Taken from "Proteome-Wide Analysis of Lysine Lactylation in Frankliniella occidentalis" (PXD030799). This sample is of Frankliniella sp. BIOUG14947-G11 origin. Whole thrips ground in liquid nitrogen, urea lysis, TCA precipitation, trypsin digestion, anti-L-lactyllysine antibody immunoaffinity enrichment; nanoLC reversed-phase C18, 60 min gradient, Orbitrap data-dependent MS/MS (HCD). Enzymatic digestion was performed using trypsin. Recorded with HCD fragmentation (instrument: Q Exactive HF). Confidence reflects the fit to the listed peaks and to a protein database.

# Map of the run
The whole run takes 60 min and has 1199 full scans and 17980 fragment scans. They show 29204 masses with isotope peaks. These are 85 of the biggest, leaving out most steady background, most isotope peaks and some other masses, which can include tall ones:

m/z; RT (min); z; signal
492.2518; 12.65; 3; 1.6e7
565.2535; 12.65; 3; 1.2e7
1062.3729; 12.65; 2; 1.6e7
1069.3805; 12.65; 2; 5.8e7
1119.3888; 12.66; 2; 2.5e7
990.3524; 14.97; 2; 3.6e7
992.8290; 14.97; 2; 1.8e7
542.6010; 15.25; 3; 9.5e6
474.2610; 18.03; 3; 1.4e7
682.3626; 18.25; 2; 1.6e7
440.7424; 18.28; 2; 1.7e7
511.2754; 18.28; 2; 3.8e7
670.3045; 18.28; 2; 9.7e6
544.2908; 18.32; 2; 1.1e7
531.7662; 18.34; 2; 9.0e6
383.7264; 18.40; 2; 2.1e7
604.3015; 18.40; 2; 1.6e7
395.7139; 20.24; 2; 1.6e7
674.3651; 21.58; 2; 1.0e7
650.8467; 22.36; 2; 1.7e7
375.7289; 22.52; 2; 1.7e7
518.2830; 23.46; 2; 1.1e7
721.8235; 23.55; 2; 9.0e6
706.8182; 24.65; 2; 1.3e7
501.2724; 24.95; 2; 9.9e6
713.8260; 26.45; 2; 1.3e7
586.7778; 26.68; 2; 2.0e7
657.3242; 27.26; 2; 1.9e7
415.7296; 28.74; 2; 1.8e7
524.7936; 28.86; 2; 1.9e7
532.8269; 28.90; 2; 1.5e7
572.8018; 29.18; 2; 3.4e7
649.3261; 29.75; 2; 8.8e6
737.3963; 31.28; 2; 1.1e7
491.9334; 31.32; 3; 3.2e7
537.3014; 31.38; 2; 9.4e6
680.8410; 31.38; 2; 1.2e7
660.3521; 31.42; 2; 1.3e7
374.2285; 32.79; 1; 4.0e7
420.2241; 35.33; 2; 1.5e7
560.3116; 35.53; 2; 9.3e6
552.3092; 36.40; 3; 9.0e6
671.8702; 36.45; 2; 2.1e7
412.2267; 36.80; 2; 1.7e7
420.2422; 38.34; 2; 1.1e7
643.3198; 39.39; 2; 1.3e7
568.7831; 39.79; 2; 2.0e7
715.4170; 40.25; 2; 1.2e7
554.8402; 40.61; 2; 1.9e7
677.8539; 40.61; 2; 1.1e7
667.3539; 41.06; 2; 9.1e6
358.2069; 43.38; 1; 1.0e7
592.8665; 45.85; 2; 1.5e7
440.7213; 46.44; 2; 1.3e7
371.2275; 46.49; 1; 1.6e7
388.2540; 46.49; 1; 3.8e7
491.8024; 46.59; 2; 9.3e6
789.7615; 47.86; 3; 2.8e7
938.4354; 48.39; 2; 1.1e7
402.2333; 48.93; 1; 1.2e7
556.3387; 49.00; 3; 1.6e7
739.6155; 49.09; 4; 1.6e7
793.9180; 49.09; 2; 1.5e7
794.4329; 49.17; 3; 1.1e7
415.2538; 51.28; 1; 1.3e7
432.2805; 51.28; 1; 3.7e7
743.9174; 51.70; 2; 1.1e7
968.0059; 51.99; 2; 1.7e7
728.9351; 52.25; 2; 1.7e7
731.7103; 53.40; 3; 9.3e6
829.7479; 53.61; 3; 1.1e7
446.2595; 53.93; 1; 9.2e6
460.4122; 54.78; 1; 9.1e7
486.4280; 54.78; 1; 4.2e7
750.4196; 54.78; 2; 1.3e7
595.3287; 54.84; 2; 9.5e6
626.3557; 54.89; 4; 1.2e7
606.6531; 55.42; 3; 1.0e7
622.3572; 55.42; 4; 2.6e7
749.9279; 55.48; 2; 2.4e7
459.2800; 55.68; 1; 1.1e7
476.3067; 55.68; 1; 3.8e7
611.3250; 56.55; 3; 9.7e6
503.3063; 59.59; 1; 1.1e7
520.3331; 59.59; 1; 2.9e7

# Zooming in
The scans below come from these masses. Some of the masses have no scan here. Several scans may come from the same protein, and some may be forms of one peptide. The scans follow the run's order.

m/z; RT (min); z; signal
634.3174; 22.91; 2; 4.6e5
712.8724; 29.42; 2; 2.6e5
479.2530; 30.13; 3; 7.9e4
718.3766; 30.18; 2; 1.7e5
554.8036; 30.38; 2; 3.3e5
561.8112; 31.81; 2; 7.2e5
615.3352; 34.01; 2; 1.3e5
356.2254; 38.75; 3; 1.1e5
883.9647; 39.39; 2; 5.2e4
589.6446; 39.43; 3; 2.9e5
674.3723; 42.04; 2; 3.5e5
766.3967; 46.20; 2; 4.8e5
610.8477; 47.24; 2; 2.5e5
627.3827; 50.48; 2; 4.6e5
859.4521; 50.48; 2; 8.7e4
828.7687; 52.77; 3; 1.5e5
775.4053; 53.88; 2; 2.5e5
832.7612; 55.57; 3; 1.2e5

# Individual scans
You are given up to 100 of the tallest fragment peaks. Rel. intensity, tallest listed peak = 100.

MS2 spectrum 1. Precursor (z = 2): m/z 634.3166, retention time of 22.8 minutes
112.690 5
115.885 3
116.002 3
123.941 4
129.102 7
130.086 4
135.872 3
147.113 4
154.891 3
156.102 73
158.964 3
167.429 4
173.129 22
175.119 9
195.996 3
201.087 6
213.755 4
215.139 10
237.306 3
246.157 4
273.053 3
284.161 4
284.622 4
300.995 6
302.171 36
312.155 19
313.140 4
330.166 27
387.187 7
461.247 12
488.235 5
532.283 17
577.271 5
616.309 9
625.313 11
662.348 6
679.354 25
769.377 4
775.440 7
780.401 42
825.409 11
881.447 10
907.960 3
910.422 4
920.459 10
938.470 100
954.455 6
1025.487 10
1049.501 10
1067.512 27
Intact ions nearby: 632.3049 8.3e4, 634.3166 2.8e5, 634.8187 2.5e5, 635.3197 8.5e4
Assignment: K[+72.0211]EGTTFASQAR [90%]
Source protein: Apolipophorins (LOC113210405, A0A9C6UD72, Frankliniella occidentalis)
Matched peaks:
173.129	a1
175.119	y1
246.157	y2
302.171	a2
312.155	b2-H2O
313.140	b2-NH3
330.166	b2
387.187	b3
461.247	y4
488.235	b4
532.283	y5
625.313	precursor-H2O++
679.354	y6
780.401	y7
881.447	y8
920.459	y9-H2O
938.470	y9
1049.501	y10-H2O
1067.512	y10

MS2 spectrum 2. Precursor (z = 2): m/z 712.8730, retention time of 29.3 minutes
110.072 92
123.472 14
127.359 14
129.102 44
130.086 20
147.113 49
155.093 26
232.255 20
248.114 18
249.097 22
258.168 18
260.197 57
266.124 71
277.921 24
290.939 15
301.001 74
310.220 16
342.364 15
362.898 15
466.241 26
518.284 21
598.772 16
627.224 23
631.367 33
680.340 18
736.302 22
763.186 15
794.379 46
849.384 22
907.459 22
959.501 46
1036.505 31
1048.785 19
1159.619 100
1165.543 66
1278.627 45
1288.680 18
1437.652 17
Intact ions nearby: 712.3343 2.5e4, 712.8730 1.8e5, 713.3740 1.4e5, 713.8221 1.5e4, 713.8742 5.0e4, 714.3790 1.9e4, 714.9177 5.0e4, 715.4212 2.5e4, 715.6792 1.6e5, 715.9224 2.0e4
Assignment: HQK[+72.0211]VNDLEELK [90%]
Source protein: Apolipophorins (LOC113210405, A0A9C6UD72, Frankliniella occidentalis)
Matched peaks:
110.072	Imm-H
129.102	y1-H2O
130.086	y1-NH3
147.113	y1
248.114	b2-H2O
249.097	b2-NH3
260.197	y2
266.124	b2
466.241	b3
518.284	y4
631.367	y5
794.379	b6
907.459	b7
959.501	y8
1036.505	b8
1159.619	y9
1165.543	b9
1278.627	b10

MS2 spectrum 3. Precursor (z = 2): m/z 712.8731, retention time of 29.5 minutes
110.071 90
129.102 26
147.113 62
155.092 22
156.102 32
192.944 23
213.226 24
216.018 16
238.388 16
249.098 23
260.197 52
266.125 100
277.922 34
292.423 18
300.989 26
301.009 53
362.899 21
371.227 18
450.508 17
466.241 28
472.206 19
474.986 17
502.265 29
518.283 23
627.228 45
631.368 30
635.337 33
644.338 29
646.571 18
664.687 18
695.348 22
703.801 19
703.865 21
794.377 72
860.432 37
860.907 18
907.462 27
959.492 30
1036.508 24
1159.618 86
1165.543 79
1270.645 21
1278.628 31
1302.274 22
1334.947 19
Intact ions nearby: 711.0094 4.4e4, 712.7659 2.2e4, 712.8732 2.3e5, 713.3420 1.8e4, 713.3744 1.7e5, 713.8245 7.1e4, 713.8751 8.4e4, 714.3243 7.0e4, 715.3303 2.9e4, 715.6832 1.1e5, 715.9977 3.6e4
The same precursor as scan 2 and at about the same time. Recurring here: that scan's b9, b10, y1, y2, y4, y5, y8 and y9.
Assignment: HQK[+72.0211]VNDLEELK [90%]
Source protein: Apolipophorins (LOC113210405, A0A9C6UD72, Frankliniella occidentalis)
Matched peaks:
110.071	Imm-H
129.102	y1-H2O
147.113	y1
249.098	b2-NH3
260.197	y2
266.125	b2
371.227	y3-H2O
466.241	b3
472.206	internal NDLE
518.283	y4
631.368	y5
635.337	y10-H2O++
644.338	y10++
703.865	precursor-H2O++
794.377	b6
860.432	y7
907.462	b7
959.492	y8
1036.508	b8
1159.618	y9
1165.543	b9
1270.645	y10-NH3
1278.628	b10

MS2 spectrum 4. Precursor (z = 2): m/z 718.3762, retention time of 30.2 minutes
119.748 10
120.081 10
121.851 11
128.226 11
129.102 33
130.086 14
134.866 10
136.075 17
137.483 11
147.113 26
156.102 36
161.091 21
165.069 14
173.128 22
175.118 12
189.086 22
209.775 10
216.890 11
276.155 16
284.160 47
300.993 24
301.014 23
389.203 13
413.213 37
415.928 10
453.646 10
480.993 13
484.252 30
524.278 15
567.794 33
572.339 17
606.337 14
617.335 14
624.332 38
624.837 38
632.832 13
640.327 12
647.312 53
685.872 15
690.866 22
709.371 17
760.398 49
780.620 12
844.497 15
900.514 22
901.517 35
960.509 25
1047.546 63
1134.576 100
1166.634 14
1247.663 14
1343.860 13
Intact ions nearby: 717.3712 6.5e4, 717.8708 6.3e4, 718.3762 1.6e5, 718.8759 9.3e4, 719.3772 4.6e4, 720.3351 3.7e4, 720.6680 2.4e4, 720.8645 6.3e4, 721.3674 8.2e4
Assignment: TSLSSK[+72.0211]LYAHEK [90%]
Source protein: Apolipophorins (LOC113210405, A0A9C6UD72, Frankliniella occidentalis)
Matched peaks:
129.102	y1-H2O
130.086	y1-NH3
136.075	Imm-Y
147.113	y1
161.091	a2
189.086	b2
276.155	y2
284.160	b3-H2O
389.203	b4
413.213	y3
484.252	y4
524.278	y8++
567.794	y9++
624.332	y10++
624.837	y10++ iso1
647.312	y5
709.371	precursor-H2O++
760.398	y6
960.509	y7
1047.546	y8
1134.576	y9
1247.663	y10

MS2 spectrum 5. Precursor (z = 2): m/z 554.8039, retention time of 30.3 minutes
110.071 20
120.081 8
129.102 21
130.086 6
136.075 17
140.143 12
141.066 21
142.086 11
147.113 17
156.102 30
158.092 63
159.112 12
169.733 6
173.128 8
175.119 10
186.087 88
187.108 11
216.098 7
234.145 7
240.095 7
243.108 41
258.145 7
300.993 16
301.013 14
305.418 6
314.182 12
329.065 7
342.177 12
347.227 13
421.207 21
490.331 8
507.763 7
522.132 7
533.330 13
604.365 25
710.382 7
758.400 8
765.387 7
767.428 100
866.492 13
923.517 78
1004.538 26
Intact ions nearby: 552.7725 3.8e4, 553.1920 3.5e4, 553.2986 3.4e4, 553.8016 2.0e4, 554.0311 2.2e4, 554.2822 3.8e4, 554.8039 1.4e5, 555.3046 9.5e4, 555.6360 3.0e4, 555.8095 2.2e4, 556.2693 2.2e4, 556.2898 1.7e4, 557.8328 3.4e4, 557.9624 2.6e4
Assignment: NAGVYAK[+58.0055]LSK [75%]; something unlisted [25%]
Source protein: Apolipophorins (LOC113210405, A0A9C6UD72, Frankliniella occidentalis), if the peptide is right
Matched peaks:
129.102	y1-H2O
130.086	y1-NH3
136.075	Imm-Y
147.113	y1
158.092	a2
186.087	b2
234.145	y2
243.108	b3
258.145	internal AK[+58.0055]
314.182	a4
342.177	b4
347.227	y3
421.207	internal YAK[+58.0055]
533.330	y4
604.365	y5
767.428	y6
866.492	y7
923.517	y8

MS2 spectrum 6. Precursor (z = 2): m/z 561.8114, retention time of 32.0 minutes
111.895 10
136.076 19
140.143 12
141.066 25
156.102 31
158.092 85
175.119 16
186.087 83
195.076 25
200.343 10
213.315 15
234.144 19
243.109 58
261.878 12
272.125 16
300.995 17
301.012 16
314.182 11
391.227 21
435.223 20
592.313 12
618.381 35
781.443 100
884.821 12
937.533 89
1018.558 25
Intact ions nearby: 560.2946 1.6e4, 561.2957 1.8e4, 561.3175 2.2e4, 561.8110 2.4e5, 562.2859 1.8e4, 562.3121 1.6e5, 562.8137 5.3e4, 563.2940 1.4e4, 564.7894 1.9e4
Assignment: NAGVYAK[+72.0211]LSK [85%]; something unlisted [15%]
Source protein: Apolipophorins (LOC113210405, A0A9C6UD72, Frankliniella occidentalis)
Matched peaks:
136.076	Imm-Y
158.092	a2
186.087	b2
234.144	y2
243.109	b3
391.227	y6++
435.223	internal YAK[+72.0211]
618.381	y5
781.443	y6
937.533	y8

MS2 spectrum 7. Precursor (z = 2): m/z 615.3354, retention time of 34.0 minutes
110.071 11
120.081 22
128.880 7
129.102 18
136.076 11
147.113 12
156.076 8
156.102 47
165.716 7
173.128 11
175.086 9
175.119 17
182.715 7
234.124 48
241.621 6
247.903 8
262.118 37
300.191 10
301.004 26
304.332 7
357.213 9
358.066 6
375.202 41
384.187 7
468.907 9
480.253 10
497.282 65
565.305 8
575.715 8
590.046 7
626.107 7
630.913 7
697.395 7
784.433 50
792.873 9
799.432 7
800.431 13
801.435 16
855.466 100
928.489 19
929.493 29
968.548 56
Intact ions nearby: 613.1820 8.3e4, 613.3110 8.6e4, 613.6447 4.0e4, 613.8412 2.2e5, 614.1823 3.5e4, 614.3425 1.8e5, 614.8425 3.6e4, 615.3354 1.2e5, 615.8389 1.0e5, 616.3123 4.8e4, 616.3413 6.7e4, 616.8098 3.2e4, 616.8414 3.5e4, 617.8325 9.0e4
Assignment: NFLASK[+72.0211]PPQR [90%]
Source protein: Apolipophorins (LOC113210405, A0A9C6UD72, Frankliniella occidentalis)
Matched peaks:
120.081	Imm-F
175.119	y1
234.124	a2
262.118	b2
375.202	b3
480.253	y4-NH3
497.282	y4
697.395	y5
784.433	y6
855.466	y7
968.548	y8

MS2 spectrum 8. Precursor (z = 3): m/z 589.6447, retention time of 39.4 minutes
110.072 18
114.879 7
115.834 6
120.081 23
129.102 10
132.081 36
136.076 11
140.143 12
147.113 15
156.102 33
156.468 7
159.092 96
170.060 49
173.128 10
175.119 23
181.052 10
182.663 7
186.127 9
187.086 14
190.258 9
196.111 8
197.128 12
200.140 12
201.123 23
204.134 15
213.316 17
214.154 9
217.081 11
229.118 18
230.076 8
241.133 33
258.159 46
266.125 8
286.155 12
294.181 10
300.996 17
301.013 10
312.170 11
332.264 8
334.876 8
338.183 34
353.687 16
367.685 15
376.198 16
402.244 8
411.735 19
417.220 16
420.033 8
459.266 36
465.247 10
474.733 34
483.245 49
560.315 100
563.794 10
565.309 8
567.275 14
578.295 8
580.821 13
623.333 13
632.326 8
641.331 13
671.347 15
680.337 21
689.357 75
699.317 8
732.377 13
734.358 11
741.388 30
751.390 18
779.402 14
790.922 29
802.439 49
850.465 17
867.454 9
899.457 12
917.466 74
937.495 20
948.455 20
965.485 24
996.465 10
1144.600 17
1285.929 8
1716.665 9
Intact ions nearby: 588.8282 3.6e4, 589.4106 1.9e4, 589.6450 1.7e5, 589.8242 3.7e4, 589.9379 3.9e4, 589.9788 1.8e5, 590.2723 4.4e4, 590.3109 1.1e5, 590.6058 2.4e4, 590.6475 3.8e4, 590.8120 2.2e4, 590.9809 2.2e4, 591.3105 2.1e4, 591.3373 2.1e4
Assignment: WVK[+72.0211]HQVDLETGNLR [90%]
Source protein: Apolipophorins (LOC113210405, A0A9C6UD72, Frankliniella occidentalis)
Matched peaks:
110.072	Imm-H
159.092	Imm-W
175.119	y1
201.123	internal DL-CO
229.118	internal DL
258.159	a2
266.125	internal HQ
286.155	b2
312.170	b4++
338.183	internal K[+72.0211]H
367.685	b5-NH3++
376.198	b5++
402.244	y3
417.220	b6-NH3++
459.266	y4
474.733	b7-NH3++
483.245	b7++
560.315	y5
563.794	y10-H2O++
565.309	internal VK[+72.0211]HQ
623.333	b4
632.326	y11-H2O++
641.331	y11++
671.347	y6-H2O
689.357	y6
732.377	y12-H2O++
734.358	b5-NH3
741.388	y12++
751.390	b5
790.922	y13++
802.439	y7
850.465	b6
899.457	y8-H2O
917.466	y8
937.495	a7
948.455	b7-NH3
965.485	b7
1144.600	y10

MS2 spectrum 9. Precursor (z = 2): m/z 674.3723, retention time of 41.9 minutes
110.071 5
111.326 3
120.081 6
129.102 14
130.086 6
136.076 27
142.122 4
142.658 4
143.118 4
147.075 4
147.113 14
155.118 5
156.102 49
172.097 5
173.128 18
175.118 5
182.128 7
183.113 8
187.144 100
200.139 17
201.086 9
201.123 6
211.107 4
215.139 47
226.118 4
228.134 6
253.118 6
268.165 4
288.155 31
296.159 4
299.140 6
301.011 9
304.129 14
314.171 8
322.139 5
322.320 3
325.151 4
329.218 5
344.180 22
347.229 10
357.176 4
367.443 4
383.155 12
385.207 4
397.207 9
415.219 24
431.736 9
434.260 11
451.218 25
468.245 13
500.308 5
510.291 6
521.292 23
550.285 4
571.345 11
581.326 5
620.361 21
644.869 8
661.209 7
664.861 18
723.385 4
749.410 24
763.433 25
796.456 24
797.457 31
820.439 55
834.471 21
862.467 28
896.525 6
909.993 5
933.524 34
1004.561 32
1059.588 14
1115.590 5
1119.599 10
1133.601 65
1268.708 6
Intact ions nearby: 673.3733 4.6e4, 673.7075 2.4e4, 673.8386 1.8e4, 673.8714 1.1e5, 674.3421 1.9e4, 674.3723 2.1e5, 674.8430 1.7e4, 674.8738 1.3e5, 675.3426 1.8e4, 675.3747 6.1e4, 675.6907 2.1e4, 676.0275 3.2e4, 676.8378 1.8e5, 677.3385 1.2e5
Assignment: TIEALAEVSSK[+72.0211]K [90%]
Source protein: Apolipophorins (LOC113210405, A0A9C6UD72, Frankliniella occidentalis)
Matched peaks:
129.102	y1-H2O
130.086	y1-NH3
147.113	y1
187.144	a2
201.086	internal EA
215.139	b2
288.155	internal SK[+72.0211]
296.159	internal IEA-H2O
314.171	internal IEA
329.218	y2-H2O
344.180	b3
347.229	y2
385.207	internal EALA
397.207	b4-H2O
415.219	b4
434.260	y3
510.291	b5-H2O
521.292	y4
581.326	b6-H2O
620.361	y5
820.439	y7
933.524	y8
1004.561	y9
1115.590	y10-H2O
1133.601	y10

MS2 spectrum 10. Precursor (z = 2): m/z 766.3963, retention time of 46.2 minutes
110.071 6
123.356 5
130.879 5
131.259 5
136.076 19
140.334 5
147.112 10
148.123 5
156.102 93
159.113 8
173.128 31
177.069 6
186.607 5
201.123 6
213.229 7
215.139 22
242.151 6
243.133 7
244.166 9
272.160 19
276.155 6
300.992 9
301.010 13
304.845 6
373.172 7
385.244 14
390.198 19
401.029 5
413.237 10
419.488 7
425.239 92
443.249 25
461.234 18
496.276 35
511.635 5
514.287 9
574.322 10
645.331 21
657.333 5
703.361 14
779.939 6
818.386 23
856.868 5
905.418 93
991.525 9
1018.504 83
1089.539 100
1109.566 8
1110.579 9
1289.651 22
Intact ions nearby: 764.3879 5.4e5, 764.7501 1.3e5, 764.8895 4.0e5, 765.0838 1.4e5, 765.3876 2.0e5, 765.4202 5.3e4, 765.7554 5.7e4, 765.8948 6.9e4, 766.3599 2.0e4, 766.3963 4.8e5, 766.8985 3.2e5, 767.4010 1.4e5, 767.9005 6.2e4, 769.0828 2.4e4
Assignment: ELK[+72.0211]ALSDELANEK [90%]
Source protein: Apolipophorins (LOC113210405, A0A9C6UD72, Frankliniella occidentalis)
Matched peaks:
147.112	y1
173.128	internal LS-CO
201.123	internal LS
215.139	a2
243.133	b2
244.166	internal K[+72.0211]A-CO
272.160	internal K[+72.0211]A
276.155	y2
373.172	y3-NH3
385.244	internal LK[+72.0211]A
390.198	y3
425.239	b3-H2O
443.249	b3
461.234	y4
496.276	b4-H2O
514.287	b4
574.322	y5
645.331	y11++
703.361	y6
818.386	y7
905.418	y8
1018.504	y9
1089.539	y10
1289.651	y11

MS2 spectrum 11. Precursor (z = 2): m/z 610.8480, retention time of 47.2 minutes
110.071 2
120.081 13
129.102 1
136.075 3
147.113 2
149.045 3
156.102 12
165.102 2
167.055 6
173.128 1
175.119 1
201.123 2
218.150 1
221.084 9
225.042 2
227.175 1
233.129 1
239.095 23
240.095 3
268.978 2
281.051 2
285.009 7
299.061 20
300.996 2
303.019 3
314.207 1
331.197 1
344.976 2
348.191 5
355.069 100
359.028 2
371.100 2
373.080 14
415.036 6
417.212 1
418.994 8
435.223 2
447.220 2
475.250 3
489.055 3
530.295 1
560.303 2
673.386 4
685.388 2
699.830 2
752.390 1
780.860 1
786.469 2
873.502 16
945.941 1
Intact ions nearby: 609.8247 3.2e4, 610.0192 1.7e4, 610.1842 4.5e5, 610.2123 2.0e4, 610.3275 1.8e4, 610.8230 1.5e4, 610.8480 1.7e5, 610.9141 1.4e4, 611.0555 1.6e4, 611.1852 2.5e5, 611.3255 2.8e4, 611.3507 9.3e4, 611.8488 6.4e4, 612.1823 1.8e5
Assignment: FK[+72.0211]SILLNDAK [90%]
Source protein: Apolipophorins (LOC113210405, A0A9C6UD72, Frankliniella occidentalis)
Matched peaks:
120.081	Imm-F
129.102	y1-H2O
147.113	y1
201.123	y2-NH3
218.150	y2
331.197	b5++
348.191	b2
417.212	b3-H2O
435.223	b3
447.220	y4
530.295	b4-H2O
560.303	y5
673.386	y6
786.469	y7
873.502	y8

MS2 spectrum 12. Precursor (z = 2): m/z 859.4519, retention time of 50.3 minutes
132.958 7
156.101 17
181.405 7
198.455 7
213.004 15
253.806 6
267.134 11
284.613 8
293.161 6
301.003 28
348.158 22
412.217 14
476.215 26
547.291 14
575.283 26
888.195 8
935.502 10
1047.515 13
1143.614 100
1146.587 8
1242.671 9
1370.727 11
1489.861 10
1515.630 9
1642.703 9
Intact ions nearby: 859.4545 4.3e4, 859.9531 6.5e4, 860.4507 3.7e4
Assignment: K[+72.0211]M[+15.9949]QVPEQTWTIIR [40%]; something unlisted [60%]
Source protein: Apolipophorins (LOC113210405, A0A9C6UD72, Frankliniella occidentalis), if the peptide is right
Matched peaks:
348.158	b2
412.217	b3-CH4SO
476.215	b3
547.291	a4
575.283	b4
1143.614	y9
1242.671	y10
1370.727	y11

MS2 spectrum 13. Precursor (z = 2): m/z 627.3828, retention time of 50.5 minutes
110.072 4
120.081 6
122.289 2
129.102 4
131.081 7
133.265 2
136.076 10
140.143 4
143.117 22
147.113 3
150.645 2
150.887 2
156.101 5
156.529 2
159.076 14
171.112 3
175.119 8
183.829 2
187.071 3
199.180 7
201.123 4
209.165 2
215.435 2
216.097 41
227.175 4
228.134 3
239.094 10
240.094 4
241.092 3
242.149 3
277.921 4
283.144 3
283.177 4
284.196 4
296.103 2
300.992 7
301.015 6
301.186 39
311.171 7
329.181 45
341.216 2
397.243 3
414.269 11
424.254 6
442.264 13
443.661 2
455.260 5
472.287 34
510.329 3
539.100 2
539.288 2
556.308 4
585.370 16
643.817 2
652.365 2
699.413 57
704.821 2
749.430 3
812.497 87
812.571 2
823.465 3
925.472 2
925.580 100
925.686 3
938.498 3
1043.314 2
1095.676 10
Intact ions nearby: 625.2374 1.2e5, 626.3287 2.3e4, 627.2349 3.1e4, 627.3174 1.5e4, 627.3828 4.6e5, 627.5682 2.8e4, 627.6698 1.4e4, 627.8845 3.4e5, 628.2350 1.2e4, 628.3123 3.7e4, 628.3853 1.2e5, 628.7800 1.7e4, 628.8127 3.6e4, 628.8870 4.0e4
Assignment: SAGIIINLPK[+72.0211]R [90%]
Source protein: Apolipophorins (LOC113210405, A0A9C6UD72, Frankliniella occidentalis)
Matched peaks:
131.081	a2
143.117	internal GI-CO
159.076	b2
171.112	internal GI
175.119	y1
199.180	internal II-CO
216.097	b3
227.175	internal II
228.134	internal IN
242.149	internal AGI
284.196	internal GII
301.186	a4
311.171	b4-H2O
329.181	b4
341.216	internal IIN
414.269	a5
424.254	b5-H2O
442.264	b5
455.260	y3-NH3
472.287	y3
585.370	y4
652.365	b7-NH3
699.413	y5
812.497	y6
925.580	y7
1095.676	y9

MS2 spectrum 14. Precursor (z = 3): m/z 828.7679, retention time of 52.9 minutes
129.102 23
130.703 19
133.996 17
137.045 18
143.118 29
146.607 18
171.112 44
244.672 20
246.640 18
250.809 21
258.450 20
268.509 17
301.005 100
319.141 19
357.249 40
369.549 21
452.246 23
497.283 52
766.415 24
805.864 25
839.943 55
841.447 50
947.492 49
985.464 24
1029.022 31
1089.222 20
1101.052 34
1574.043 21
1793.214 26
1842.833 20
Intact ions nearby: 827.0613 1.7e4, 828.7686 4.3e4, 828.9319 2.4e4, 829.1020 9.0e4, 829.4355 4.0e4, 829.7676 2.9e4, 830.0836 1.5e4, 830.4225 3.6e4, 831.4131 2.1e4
Assignment: unknown

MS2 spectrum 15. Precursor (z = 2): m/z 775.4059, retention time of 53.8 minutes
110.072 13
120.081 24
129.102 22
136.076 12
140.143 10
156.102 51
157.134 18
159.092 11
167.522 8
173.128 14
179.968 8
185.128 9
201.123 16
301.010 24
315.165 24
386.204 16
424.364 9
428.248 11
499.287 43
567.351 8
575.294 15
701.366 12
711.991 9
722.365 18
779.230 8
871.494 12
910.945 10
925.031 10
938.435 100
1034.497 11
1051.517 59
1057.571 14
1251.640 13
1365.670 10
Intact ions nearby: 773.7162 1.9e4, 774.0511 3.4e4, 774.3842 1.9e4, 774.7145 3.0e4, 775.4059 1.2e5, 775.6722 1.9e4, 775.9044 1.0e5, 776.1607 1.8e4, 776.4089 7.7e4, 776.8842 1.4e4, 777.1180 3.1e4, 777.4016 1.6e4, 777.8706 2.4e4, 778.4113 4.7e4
Assignment: IANK[+72.0211]ISEFGNAWK [90%]
Source protein: Apolipophorins (LOC113210405, A0A9C6UD72, Frankliniella occidentalis)
Matched peaks:
120.081	Imm-F
129.102	y1-H2O
157.134	a2
159.092	Imm-W
173.128	internal IS-CO
185.128	b2
201.123	internal IS
315.165	internal NK[+72.0211]
386.204	internal ANK[+72.0211]
428.248	internal NK[+72.0211]I
499.287	b4
575.294	y5
722.365	y6
938.435	y8
1034.497	y9-NH3
1051.517	y9
1251.640	y10
1365.670	y11

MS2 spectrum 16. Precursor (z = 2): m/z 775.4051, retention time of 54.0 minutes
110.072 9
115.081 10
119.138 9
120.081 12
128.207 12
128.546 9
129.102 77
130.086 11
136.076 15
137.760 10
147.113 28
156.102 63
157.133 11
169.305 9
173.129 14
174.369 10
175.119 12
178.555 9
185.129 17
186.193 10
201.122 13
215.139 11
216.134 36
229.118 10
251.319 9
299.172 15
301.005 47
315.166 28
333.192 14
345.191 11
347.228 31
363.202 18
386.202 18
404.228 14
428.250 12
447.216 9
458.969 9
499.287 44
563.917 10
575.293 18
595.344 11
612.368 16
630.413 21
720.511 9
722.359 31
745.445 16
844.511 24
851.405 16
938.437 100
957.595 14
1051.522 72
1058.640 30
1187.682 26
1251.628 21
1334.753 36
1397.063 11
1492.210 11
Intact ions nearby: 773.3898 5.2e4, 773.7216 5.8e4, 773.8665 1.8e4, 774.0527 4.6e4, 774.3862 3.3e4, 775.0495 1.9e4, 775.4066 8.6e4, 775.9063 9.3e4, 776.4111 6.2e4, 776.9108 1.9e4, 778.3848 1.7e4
Same precursor as scan 15 and at about the same time. Recurring here: scan 15's b2, b4, y5, y6, y8, y9 and y10.
Assignment: IANK[+72.0211]ISEFGNAWK [90%]
Source protein: Apolipophorins (LOC113210405, A0A9C6UD72, Frankliniella occidentalis)
Matched peaks:
120.081	Imm-F
129.102	y1-H2O
130.086	y1-NH3
147.113	y1
157.133	a2
185.129	b2
299.172	b3
333.192	y2
386.202	internal ANK[+72.0211]
404.228	y3
428.250	internal NK[+72.0211]I
499.287	b4
575.293	y5
595.344	b5-NH3
612.368	b5
722.359	y6
851.405	y7
938.437	y8
1051.522	y9
1251.628	y10

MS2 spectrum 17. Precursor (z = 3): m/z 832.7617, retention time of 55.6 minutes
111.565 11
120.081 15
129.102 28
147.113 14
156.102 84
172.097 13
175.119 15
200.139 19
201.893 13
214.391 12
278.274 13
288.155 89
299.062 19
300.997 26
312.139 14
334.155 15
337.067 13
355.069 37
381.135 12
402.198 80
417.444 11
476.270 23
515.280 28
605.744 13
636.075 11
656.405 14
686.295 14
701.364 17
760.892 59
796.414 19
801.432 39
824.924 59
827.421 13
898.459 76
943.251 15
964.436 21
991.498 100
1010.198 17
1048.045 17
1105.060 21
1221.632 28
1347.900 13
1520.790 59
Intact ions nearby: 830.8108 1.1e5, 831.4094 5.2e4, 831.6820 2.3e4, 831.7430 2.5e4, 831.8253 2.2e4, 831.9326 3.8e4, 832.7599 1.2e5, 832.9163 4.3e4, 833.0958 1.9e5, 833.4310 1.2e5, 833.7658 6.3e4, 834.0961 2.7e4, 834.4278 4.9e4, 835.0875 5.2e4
Assignment: SK[+72.0211]NIWFGAPTTYEKPLDTVEK [90%]
Source protein: Apolipophorins (LOC113210405, A0A9C6UD72, Frankliniella occidentalis)
Matched peaks:
120.081	Imm-F
129.102	y1-H2O
147.113	y1
288.155	b2
334.155	internal WF
402.198	b3
476.270	y4
515.280	b4
701.364	b5
760.892	y13++
796.414	y14++
801.432	y7
824.924	y15++
898.459	y16++
991.498	y17++
1048.045	y18++
1105.060	y19++
1221.632	y10
1520.790	y13

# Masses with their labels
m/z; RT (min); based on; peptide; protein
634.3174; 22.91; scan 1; K[+72.0211]EGTTFASQAR; Apolipophorins (A0A9C6UD72)
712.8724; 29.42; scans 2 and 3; HQK[+72.0211]VNDLEELK; Apolipophorins (A0A9C6UD72)
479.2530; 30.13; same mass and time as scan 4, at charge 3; TSLSSK[+72.0211]LYAHEK; Apolipophorins (A0A9C6UD72)
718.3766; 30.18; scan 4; TSLSSK[+72.0211]LYAHEK; Apolipophorins (A0A9C6UD72)
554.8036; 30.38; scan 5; NAGVYAK[+58.0055]LSK (uncertain); Apolipophorins (A0A9C6UD72), if the peptide is right
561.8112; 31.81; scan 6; NAGVYAK[+72.0211]LSK; Apolipophorins (A0A9C6UD72)
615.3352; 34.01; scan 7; NFLASK[+72.0211]PPQR; Apolipophorins (A0A9C6UD72)
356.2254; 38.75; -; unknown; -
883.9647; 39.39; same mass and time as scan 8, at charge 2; WVK[+72.0211]HQVDLETGNLR; Apolipophorins (A0A9C6UD72)
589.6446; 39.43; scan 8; WVK[+72.0211]HQVDLETGNLR; Apolipophorins (A0A9C6UD72)
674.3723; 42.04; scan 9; TIEALAEVSSK[+72.0211]K; Apolipophorins (A0A9C6UD72)
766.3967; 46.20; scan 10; ELK[+72.0211]ALSDELANEK; Apolipophorins (A0A9C6UD72)
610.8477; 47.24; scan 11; FK[+72.0211]SILLNDAK; Apolipophorins (A0A9C6UD72)
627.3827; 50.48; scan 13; SAGIIINLPK[+72.0211]R; Apolipophorins (A0A9C6UD72)
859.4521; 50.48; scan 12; K[+72.0211]M[+15.9949]QVPEQTWTIIR (only a guess); Apolipophorins (A0A9C6UD72), if the peptide is right
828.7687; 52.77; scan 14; unknown; -
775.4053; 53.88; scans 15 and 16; IANK[+72.0211]ISEFGNAWK; Apolipophorins (A0A9C6UD72)
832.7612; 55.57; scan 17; SK[+72.0211]NIWFGAPTTYEKPLDTVEK; Apolipophorins (A0A9C6UD72)

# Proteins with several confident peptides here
- Scans 1, 2, 3, 4, 6, 7, 8, 9, 10, 11, 13, 15, 16 and 17: 12 peptides of Apolipophorins (LOC113210405, A0A9C6UD72, Frankliniella occidentalis). These scans cover residues 2165-2199, 2345-2354, 2482-2492, 2530-2542, 2736-2746, 2883-2892, 2981-2993, 3177-3197, 3201-3214 and 3354-3363 of its 3418 residues. Scans 5 and 12 may belong here too.